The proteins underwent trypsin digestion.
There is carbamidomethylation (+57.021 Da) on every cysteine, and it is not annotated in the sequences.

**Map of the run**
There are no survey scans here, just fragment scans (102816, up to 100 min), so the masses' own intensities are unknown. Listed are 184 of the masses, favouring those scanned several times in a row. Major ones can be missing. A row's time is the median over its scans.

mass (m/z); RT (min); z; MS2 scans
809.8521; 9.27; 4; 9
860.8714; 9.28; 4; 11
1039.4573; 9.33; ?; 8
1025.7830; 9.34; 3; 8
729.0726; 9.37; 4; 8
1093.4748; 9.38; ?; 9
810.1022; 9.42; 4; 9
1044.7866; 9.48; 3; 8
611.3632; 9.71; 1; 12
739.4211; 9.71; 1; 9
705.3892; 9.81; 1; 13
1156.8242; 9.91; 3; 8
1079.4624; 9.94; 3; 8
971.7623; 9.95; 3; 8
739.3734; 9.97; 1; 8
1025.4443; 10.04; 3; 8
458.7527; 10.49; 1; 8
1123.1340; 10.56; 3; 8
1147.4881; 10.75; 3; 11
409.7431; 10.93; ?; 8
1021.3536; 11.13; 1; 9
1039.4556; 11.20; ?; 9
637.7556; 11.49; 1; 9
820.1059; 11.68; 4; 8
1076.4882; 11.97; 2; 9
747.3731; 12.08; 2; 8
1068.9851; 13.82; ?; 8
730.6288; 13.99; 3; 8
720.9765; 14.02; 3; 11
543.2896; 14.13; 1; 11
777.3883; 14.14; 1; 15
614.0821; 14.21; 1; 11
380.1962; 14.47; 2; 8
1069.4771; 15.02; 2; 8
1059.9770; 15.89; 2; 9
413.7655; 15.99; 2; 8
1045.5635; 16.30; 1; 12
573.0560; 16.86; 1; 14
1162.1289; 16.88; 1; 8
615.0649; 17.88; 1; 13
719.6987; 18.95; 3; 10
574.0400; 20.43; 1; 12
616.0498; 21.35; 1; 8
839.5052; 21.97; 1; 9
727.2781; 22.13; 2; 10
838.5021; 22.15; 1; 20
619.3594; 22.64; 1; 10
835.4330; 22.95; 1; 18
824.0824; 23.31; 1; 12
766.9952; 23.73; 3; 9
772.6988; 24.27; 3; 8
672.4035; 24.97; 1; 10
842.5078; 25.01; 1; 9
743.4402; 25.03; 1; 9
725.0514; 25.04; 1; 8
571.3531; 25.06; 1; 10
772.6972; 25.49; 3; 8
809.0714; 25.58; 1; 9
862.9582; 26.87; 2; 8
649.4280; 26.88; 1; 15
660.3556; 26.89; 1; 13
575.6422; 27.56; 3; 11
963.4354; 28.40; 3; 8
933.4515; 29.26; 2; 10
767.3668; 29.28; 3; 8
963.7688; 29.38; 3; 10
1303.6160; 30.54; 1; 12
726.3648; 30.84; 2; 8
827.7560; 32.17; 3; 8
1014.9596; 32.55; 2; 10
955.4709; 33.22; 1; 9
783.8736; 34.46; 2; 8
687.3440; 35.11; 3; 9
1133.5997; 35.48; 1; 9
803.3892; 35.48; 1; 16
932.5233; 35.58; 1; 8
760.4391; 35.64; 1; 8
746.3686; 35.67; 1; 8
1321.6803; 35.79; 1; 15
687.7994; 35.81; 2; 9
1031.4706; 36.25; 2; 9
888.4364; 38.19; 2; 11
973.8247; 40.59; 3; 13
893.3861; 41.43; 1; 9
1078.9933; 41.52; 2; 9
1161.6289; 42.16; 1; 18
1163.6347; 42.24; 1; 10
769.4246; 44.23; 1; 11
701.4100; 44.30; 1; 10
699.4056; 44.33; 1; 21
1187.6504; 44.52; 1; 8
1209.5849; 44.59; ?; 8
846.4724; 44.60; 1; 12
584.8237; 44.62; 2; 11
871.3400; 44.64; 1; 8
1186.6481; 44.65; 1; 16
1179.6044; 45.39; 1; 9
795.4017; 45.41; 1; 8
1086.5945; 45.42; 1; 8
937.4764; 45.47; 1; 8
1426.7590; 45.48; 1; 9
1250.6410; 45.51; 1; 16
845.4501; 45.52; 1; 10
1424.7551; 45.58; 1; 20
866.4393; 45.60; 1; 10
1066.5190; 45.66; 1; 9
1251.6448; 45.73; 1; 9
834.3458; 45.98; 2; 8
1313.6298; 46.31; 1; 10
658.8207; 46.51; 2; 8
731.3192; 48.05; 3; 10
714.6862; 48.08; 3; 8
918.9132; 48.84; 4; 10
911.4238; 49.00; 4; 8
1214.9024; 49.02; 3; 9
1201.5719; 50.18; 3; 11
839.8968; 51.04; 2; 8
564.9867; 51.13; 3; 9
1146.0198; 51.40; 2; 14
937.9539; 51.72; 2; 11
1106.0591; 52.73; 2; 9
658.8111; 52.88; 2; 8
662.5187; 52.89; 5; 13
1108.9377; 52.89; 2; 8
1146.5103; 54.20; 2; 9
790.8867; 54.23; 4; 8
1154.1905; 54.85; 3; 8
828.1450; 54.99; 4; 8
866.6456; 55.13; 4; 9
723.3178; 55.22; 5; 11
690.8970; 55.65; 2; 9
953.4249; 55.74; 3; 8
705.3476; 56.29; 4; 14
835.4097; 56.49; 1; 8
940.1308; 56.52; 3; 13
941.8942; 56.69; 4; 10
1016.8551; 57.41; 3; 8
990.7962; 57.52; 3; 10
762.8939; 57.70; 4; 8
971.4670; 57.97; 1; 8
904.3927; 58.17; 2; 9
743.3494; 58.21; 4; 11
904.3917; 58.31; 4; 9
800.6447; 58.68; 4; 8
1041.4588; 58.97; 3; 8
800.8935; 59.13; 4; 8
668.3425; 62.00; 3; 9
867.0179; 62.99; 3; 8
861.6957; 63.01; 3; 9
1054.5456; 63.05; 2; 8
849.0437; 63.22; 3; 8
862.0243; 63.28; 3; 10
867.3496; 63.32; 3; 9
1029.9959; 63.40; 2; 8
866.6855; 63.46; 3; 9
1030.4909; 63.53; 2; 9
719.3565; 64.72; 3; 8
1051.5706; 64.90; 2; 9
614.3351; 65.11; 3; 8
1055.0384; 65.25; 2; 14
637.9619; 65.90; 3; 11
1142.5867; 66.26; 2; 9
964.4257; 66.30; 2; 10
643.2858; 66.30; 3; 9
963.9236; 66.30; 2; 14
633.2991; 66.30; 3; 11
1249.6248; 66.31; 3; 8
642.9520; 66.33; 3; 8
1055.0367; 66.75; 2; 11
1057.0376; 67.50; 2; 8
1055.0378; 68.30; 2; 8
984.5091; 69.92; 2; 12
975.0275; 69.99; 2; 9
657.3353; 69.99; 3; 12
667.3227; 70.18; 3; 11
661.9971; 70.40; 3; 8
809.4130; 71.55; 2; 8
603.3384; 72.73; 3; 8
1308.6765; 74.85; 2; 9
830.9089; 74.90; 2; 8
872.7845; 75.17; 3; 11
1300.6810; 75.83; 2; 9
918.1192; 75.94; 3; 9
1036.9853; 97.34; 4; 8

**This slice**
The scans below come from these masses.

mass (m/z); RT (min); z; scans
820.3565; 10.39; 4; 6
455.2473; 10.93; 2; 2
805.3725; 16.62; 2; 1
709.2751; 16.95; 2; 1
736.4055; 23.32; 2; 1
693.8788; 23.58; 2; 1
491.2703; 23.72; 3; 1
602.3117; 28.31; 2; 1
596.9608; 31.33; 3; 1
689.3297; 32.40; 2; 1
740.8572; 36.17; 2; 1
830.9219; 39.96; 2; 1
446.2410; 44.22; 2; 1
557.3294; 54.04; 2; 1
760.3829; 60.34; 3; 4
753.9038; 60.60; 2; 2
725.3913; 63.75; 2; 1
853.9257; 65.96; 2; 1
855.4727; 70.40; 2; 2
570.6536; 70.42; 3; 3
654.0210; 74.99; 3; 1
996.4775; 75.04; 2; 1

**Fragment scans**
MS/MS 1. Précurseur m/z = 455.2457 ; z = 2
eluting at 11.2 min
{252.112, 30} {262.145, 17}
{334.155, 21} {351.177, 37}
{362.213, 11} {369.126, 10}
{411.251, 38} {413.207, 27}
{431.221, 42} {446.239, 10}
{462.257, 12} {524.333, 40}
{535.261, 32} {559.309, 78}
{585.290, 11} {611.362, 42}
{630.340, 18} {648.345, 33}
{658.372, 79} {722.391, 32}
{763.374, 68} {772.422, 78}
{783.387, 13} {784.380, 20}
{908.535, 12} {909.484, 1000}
Call: HNVPSLDK (high, 99%)
What each peak is: 262.145 y2, 462.257 y4, 559.309 y5, 658.372 y6, 772.422 y7, 252.112 b2, 351.177 b3, 535.261 b5, 648.345 b6, 763.374 b7, 334.155 b3-17, 630.340 b6-18, 446.239 precursor-18(2+), 909.484 precursor

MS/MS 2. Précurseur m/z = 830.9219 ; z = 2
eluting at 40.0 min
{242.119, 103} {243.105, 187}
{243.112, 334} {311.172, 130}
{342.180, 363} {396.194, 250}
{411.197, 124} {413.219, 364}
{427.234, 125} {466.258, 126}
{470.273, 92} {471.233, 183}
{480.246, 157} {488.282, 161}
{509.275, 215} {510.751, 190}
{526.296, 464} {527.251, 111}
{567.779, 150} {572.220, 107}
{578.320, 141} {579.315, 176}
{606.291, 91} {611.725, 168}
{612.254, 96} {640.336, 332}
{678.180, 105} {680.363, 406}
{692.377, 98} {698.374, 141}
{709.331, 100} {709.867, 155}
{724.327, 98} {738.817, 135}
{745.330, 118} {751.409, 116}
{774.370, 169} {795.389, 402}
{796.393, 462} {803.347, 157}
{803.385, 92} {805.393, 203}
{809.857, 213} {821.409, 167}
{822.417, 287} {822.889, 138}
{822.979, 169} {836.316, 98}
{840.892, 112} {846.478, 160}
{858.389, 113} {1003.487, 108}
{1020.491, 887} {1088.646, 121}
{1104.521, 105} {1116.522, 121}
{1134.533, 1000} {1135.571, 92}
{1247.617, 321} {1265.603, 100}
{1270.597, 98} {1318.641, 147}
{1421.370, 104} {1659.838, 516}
Call: NQVALNPQN[Deamidated]TVFDAK isolated at M+1 (fairly high, 90%)
What each peak is: 480.246 y4, 579.315 y5, 680.363 y6, 795.389 y7, 1020.491 y9, 510.751 y9(2+), 1134.533 y10, 567.779 y10(2+), 1247.617 y11, 1318.641 y12, 243.112 b2, 342.180 b3, 413.219 b4, 526.296 b5, 640.336 b6, 1003.487 y9-17, 1116.522 y10-18, 396.194 b4-17, 509.275 b5-17, 821.409 precursor-18(2+), 1659.838 precursor, 796.393 y7 isotope

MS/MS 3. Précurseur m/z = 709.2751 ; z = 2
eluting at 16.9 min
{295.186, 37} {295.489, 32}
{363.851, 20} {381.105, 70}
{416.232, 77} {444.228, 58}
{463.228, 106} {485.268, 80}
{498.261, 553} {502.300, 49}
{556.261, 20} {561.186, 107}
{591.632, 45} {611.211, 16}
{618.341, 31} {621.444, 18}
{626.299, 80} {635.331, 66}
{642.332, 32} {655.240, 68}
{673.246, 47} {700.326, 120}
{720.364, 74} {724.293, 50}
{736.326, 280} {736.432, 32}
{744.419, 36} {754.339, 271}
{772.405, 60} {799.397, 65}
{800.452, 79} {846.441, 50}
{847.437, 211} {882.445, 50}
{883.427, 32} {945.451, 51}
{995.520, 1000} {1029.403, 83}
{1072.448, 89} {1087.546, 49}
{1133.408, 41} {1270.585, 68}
Call: unknown

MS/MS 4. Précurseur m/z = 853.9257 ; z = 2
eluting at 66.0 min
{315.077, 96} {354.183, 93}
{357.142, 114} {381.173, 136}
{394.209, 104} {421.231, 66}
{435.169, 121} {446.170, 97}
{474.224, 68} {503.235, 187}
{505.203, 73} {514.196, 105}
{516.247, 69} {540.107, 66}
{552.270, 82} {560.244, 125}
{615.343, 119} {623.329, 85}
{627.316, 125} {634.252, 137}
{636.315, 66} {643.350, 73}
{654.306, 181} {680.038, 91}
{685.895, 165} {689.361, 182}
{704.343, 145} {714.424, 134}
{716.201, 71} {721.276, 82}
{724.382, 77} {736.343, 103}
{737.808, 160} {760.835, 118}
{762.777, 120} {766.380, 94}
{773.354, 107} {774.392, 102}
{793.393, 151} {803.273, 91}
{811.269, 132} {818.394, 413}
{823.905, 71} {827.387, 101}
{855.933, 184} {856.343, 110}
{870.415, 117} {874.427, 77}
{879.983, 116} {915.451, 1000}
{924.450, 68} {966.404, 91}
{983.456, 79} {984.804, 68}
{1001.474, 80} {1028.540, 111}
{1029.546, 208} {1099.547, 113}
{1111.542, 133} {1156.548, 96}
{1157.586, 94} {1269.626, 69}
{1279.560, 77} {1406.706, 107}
Call: MGLFTELPSPSDVSAR (fairly high, 90%)
What each peak is: 818.394 y8, 915.451 y9, 1028.540 y10, 1157.586 y11, 774.392 b7-18

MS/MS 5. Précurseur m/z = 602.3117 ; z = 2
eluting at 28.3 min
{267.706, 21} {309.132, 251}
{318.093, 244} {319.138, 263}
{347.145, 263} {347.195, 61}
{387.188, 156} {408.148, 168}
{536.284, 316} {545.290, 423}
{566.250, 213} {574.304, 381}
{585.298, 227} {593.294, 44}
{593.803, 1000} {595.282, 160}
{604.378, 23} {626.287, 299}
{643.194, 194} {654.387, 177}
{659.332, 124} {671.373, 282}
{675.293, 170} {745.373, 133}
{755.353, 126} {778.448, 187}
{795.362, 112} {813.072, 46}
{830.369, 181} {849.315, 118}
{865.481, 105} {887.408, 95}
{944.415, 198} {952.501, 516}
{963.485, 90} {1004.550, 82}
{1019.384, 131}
Call: GGHSSSLFGNIK (high, 99%)
What each peak is: 778.448 y7, 865.481 y8, 952.501 y9, 545.290 y10(2+), 626.287 b7, 387.188 b8(2+), 830.369 b9, 944.415 b10, 536.284 y10-18(2+), 755.353 b8-18, 593.294 precursor-18(2+), 593.803 precursor-17(2+), 319.138 int FGN

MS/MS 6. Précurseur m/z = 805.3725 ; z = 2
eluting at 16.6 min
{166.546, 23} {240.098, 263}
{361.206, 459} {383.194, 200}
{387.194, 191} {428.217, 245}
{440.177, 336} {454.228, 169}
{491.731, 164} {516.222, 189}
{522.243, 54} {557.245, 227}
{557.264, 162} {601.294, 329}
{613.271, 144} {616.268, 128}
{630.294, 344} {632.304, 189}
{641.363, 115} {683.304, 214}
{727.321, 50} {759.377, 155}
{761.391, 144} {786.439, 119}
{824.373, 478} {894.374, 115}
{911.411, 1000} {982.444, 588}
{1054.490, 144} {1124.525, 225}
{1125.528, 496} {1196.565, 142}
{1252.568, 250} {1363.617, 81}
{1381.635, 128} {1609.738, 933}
Call: EVEGAAAASGHPGDWR (high, 99%)
What each peak is: 630.294 y5, 824.373 y7, 911.411 y8, 982.444 y9, 491.731 y9(2+), 1124.525 y11, 1252.568 y13, 1381.635 y14, 557.264 b6, 516.222 y4-17, 613.271 y5-17, 894.374 y8-17, 1363.617 y14-18, 616.268 b14-18(2+), 1609.738 precursor

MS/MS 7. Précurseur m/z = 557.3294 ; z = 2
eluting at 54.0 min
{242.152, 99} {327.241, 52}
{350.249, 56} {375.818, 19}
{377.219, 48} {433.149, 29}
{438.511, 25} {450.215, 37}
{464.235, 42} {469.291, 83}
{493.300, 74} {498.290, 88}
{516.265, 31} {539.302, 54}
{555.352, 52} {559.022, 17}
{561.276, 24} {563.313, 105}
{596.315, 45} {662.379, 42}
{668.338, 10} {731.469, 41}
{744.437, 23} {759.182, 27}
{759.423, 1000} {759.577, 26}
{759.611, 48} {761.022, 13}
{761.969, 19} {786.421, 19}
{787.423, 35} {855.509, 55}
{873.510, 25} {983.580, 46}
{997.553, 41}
Call: GALLPVLSTDK (high, 99%)
What each peak is: 450.215 y4, 563.313 y5, 662.379 y6, 759.423 y7, 493.300 y9(2+), 242.152 b3

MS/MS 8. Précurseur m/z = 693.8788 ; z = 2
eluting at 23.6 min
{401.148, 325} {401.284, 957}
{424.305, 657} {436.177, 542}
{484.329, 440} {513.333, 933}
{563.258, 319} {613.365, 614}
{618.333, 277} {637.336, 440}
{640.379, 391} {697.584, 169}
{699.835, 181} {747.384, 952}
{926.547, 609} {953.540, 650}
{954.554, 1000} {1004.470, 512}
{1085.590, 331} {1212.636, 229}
Call: ILREQALECVR (high, 99%)
What each peak is: 563.258 y4, 747.384 y6, 1004.470 y8, 637.336 y10(2+), 640.379 b5, 953.540 b8, 1212.636 b10

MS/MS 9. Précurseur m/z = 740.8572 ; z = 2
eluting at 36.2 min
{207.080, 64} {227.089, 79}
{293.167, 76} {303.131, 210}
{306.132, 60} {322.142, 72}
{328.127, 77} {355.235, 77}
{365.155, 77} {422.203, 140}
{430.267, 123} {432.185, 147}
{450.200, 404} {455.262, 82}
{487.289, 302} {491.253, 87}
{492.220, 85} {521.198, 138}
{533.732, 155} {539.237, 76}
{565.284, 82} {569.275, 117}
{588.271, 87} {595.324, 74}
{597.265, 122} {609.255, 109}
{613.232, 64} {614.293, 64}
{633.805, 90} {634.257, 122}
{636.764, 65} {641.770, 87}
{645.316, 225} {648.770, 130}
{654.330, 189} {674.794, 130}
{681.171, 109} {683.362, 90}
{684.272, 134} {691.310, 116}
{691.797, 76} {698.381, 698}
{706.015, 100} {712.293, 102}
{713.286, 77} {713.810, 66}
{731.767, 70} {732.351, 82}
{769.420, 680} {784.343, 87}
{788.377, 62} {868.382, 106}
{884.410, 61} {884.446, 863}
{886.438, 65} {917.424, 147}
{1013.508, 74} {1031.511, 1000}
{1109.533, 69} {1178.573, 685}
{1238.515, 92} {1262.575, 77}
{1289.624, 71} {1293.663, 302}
Call: SSQFFDAPNGPSVK (high, 99%)
What each peak is: 430.267 y4, 487.289 y5, 698.381 y7, 769.420 y8, 884.446 y9, 1031.511 y10, 1178.573 y11, 303.131 b3, 450.200 b4, 597.265 b5, 712.293 b6, 1013.508 y10-18, 1289.624 y12-17, 645.316 y12-17(2+), 432.185 b4-18, 422.203 a4, 569.275 a5, 732.351 precursor-17(2+)

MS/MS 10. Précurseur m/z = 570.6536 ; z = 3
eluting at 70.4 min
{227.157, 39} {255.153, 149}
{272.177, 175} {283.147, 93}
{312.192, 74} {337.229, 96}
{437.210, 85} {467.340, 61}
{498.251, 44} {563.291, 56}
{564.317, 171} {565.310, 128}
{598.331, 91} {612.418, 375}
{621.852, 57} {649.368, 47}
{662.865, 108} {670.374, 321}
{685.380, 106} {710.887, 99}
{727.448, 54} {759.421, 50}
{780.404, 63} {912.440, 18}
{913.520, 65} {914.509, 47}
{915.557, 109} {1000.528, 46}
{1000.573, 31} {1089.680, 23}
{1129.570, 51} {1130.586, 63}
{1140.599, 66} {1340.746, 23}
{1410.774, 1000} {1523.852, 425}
Call: WLAPLESWDKRPLV (high, 99%)
What each peak is: 612.418 y5, 727.448 y6, 913.520 y7, 1000.573 y8, 565.310 y9(2+), 621.852 y10(2+), 670.374 y11(2+), 1410.774 y12, 1523.852 y13, 272.177 a2

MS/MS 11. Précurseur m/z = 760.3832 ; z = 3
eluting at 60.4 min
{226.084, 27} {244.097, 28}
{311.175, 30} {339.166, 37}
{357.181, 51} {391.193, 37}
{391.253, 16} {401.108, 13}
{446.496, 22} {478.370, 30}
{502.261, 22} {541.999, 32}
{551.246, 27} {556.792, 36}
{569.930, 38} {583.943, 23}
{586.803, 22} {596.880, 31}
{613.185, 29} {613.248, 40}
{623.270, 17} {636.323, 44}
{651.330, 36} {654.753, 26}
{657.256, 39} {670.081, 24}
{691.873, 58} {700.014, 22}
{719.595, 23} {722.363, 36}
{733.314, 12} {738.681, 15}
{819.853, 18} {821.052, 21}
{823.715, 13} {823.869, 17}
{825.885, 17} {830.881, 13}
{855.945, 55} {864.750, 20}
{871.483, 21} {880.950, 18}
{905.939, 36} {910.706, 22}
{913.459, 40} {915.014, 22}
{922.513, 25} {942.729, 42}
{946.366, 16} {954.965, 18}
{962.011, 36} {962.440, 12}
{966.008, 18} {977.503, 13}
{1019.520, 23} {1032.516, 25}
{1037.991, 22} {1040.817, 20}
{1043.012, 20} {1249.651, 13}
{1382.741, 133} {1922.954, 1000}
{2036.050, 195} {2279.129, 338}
Call: ENLPDAQEPLWDRAPLMQR (fairly high, 90%)
What each peak is: 871.483 y7, 586.803 y9(2+), 1382.741 y11, 691.873 y11(2+), 855.945 y14(2+), 913.459 y15(2+), 1922.954 y16, 2036.050 y17, 244.097 b2, 357.181 b3, 226.084 b2-18, 339.166 b3-18, 551.246 b5-18, 623.270 b6-17, 2279.129 precursor

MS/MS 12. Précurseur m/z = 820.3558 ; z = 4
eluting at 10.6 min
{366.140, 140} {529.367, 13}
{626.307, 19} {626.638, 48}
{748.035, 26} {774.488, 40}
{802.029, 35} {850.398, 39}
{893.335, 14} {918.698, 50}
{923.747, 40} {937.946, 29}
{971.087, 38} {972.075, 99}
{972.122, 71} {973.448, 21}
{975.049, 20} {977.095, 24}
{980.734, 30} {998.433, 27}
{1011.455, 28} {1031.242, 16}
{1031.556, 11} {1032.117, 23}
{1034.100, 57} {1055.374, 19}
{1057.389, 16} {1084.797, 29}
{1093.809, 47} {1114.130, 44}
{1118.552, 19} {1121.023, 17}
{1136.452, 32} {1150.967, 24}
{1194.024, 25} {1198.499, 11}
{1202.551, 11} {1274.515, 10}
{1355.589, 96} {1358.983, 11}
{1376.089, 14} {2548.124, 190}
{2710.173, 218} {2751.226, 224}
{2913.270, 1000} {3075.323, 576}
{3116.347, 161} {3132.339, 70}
Call: unknown

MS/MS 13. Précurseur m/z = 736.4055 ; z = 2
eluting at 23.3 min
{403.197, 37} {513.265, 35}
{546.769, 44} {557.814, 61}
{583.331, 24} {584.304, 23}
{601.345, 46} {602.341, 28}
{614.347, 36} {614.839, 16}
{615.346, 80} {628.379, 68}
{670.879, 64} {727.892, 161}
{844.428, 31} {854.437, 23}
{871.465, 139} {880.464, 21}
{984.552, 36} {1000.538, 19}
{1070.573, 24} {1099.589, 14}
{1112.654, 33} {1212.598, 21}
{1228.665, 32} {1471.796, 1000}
Call: MLDKLNERPDLK (high, 99%)
What each peak is: 628.379 y5, 871.465 y7, 984.552 y8, 1112.654 y9, 614.347 y10(2+), 670.879 y11(2+), 601.345 b5, 844.428 b7, 1000.538 b8, 1212.598 b10, 854.437 y7-17, 583.331 b5-18, 584.304 b5-17, 727.892 precursor-17(2+), 1471.796 precursor

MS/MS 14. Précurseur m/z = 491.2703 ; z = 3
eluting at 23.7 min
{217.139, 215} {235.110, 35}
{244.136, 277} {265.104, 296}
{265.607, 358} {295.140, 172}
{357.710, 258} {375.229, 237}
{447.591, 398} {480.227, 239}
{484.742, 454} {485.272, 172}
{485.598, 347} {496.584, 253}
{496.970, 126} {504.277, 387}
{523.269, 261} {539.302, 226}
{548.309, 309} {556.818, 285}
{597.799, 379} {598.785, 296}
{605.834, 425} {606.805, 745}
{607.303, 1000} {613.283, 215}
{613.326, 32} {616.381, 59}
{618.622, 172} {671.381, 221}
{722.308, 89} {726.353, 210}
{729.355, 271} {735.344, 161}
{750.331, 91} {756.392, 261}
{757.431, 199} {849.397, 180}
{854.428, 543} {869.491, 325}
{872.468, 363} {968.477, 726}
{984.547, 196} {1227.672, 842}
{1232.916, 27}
Call: MLDKLNERPDLK (high, 98%)
What each peak is: 375.229 y3, 757.431 y6, 984.547 y8, 556.818 y9(2+), 1227.672 y10, 447.591 y11(3+), 606.805 b10(2+), 854.428 y7-17, 548.309 y9-17(2+), 605.834 y10-17(2+), 597.799 b10-18(2+), 217.139 a2, 485.272 precursor-18(3+), 485.598 precursor-17(3+), 607.303 b10(2+) isotope

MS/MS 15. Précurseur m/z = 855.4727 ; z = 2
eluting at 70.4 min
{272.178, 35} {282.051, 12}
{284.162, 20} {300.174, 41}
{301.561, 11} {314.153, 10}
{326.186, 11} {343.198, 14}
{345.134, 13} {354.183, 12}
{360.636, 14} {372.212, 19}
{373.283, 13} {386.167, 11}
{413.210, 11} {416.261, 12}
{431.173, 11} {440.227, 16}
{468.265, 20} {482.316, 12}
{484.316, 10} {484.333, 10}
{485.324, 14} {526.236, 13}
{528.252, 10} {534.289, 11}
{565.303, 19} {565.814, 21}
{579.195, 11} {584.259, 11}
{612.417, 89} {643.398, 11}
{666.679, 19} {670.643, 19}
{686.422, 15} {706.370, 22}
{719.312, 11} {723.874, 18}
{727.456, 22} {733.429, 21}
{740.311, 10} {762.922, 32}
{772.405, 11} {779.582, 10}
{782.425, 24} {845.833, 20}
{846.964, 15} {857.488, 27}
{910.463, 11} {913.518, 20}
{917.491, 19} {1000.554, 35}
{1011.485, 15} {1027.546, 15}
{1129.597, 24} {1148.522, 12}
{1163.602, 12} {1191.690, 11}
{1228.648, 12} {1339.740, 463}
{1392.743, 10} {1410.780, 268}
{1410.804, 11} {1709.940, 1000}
Same neutral mass as scan 10, in a different charge state and at about the same time. The peaks in common include that scan's y5, y6, y7, y8, y9(2+) and y12.
Call: WLAPLESWDKRPLV (high, 99%)
What each peak is: 484.316 y4, 612.417 y5, 727.456 y6, 913.518 y7, 1000.554 y8, 1129.597 y9, 565.303 y9(2+), 1339.740 y11, 1410.780 y12, 300.174 b2, 468.265 b4, 1392.743 y12-18, 272.178 a2, 846.964 precursor-17(2+), 1709.940 precursor

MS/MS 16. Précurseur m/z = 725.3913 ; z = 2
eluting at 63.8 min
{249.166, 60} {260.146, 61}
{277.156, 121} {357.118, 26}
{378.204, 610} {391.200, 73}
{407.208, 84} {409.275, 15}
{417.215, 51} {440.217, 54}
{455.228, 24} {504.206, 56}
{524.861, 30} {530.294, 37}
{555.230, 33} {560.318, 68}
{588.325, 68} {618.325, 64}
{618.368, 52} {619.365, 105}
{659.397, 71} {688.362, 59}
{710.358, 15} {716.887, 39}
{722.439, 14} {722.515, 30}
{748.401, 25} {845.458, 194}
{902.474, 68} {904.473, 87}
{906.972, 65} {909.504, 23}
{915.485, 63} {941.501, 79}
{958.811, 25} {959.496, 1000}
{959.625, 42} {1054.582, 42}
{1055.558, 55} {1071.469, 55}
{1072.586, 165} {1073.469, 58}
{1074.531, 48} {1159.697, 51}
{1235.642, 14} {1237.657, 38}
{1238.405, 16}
Call: TLYLGGPEVLTMR (high, 99%)
What each peak is: 407.208 y3, 619.365 y5, 748.401 y6, 845.458 y7, 902.474 y8, 959.496 y9, 1072.586 y10, 1235.642 y11, 618.325 y11(2+), 378.204 b3, 941.501 y9-18, 1054.582 y10-18, 1055.558 y10-17, 530.294 b5-18, 716.887 precursor-17(2+), 277.156 int LY, 391.200 int YLGG

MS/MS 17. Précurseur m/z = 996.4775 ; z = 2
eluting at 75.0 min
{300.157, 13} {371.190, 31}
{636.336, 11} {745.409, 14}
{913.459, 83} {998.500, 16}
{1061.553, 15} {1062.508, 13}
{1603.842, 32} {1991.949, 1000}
Call: [Gln->pyro-Glu]-QFASRLDEMEELLTGNR (low, 60%)
What each peak is: 1062.508 y9, 913.459 y8-18, 1991.949 precursor

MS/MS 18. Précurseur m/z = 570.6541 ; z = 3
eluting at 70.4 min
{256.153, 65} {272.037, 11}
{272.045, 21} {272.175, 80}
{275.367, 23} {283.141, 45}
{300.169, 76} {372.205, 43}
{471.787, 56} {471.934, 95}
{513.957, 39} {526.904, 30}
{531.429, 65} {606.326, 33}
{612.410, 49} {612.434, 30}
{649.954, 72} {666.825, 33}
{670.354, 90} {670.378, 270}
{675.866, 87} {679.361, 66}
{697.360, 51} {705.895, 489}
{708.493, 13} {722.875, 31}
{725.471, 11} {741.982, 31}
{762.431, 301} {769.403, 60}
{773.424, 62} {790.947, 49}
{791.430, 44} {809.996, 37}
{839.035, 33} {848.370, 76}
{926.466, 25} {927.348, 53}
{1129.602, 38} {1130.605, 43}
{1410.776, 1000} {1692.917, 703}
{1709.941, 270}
The same precursor as scan 10 and at about the same time. Shared peaks include scan 10's y5, y11(2+) and y12.
Call: WLAPLESWDKRPLV (fairly high, 90%)
What each peak is: 612.410 y5, 1129.602 y9, 670.378 y11(2+), 1410.776 y12, 705.895 y12(2+), 762.431 y13(2+), 300.169 b2, 272.175 a2, 1709.941 precursor, 1130.605 y9 isotope

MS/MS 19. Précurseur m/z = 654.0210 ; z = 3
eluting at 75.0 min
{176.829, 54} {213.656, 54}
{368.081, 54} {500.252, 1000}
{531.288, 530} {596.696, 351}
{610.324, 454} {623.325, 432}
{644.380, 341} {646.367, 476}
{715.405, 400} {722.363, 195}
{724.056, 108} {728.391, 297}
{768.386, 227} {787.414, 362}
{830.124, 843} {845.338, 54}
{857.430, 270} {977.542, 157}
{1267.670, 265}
Call: VAASSAQLEAAFVALGGELR (fairly high, 90%)
What each peak is: 531.288 y5, 644.380 y6, 715.405 y7, 728.391 b8, 857.430 b9

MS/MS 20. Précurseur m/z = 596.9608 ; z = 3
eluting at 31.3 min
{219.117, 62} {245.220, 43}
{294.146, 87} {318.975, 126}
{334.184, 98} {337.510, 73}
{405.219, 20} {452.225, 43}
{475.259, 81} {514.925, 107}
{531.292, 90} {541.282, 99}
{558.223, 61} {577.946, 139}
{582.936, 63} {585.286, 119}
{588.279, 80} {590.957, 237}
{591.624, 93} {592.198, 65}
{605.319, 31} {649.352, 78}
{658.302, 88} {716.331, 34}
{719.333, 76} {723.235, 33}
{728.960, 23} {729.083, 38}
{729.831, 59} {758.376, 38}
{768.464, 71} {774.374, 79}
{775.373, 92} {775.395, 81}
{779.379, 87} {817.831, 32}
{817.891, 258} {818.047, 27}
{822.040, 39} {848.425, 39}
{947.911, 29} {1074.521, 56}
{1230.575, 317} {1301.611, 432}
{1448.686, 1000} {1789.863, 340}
Call: GPSVFAGYYKDEAQTR (high, 99%)
What each peak is: 475.259 y4, 719.333 y6, 1230.575 y10, 1301.611 y11, 1448.686 y12, 774.374 y13(2+), 817.891 y14(2+), 577.946 y15(3+), 779.379 b8, 294.146 y5-17(2+), 716.331 y12-17(2+), 541.282 b6-18, 590.957 precursor-18(3+)

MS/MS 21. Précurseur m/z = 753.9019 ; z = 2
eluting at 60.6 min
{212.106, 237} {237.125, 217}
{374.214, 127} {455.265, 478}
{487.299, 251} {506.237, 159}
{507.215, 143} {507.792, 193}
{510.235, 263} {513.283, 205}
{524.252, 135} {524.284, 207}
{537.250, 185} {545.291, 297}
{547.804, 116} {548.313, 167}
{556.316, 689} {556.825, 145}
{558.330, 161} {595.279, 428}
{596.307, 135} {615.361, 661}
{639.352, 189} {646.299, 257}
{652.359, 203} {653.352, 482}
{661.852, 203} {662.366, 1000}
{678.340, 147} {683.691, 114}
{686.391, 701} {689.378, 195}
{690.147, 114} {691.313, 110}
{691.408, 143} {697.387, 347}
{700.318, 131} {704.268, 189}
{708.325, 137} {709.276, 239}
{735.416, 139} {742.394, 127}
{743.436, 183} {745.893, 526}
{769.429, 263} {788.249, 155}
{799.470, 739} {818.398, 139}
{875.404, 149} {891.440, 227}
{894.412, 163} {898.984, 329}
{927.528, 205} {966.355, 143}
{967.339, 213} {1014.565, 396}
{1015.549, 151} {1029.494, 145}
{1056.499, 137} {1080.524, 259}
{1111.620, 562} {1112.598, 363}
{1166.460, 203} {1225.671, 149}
Call: [Acetyl]-AAPNPSQLAGALGAAR (high, 99%)
What each peak is: 374.214 y4, 487.299 y5, 558.330 y6, 615.361 y7, 686.391 y8, 799.470 y9, 927.528 y10, 1014.565 y11, 507.792 y11(2+), 1111.620 y12, 556.316 y12(2+), 1225.671 y13, 661.852 y14(2+), 697.387 y15(2+), 708.325 b7, 547.804 y12-17(2+), 653.352 y14-17(2+), 691.313 b7-17

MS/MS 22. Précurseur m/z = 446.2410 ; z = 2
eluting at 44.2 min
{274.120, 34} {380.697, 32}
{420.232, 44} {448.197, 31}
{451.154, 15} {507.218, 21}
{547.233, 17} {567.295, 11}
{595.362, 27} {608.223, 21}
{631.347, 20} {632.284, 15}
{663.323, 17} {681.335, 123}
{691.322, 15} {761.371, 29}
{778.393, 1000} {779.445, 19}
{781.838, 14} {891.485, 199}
Call: IPNFWSK (high, 99%)
What each peak is: 420.232 y3, 567.295 y4, 681.335 y5, 778.393 y6, 663.323 y5-18, 761.371 y6-17, 380.697 y6-18(2+), 274.120 int WS, 448.197 int NFW, 632.284 int PNFWS

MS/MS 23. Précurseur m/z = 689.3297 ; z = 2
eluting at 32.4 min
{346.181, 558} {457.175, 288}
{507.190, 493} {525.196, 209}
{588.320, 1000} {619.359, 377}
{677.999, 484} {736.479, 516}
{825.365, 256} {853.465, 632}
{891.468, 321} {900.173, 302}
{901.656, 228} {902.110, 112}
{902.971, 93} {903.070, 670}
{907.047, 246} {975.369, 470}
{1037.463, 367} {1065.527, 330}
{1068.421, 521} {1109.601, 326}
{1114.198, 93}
Call: KPAAGYPPAPDMY (fairly high, 90%)
What each peak is: 525.196 y4, 588.320 b6, 853.465 b9, 1065.527 b11, 507.190 y4-18

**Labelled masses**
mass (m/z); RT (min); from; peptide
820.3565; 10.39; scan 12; unlabelled
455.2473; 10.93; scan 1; HNVPSLDK
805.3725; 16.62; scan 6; EVEGAAAASGHPGDWR
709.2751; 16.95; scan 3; unlabelled
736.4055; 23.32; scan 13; MLDKLNERPDLK
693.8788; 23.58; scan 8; ILREQALECVR
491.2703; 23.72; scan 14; MLDKLNERPDLK
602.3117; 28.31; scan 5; GGHSSSLFGNIK
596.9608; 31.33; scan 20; GPSVFAGYYKDEAQTR
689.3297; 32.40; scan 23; KPAAGYPPAPDMY
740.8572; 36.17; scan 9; SSQFFDAPNGPSVK
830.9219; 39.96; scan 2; NQVALNPQN[Deamidated]TVFDAK isolated at M+1
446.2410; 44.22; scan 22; IPNFWSK
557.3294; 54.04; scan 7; GALLPVLSTDK
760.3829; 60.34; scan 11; ENLPDAQEPLWDRAPLMQR
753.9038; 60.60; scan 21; [Acetyl]-AAPNPSQLAGALGAAR
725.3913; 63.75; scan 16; TLYLGGPEVLTMR
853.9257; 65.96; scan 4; MGLFTELPSPSDVSAR
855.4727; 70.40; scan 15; WLAPLESWDKRPLV
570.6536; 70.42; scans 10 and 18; WLAPLESWDKRPLV
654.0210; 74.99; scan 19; VAASSAQLEAAFVALGGELR
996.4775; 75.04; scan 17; [Gln->pyro-Glu]-QFASRLDEMEELLTGNR (uncertain)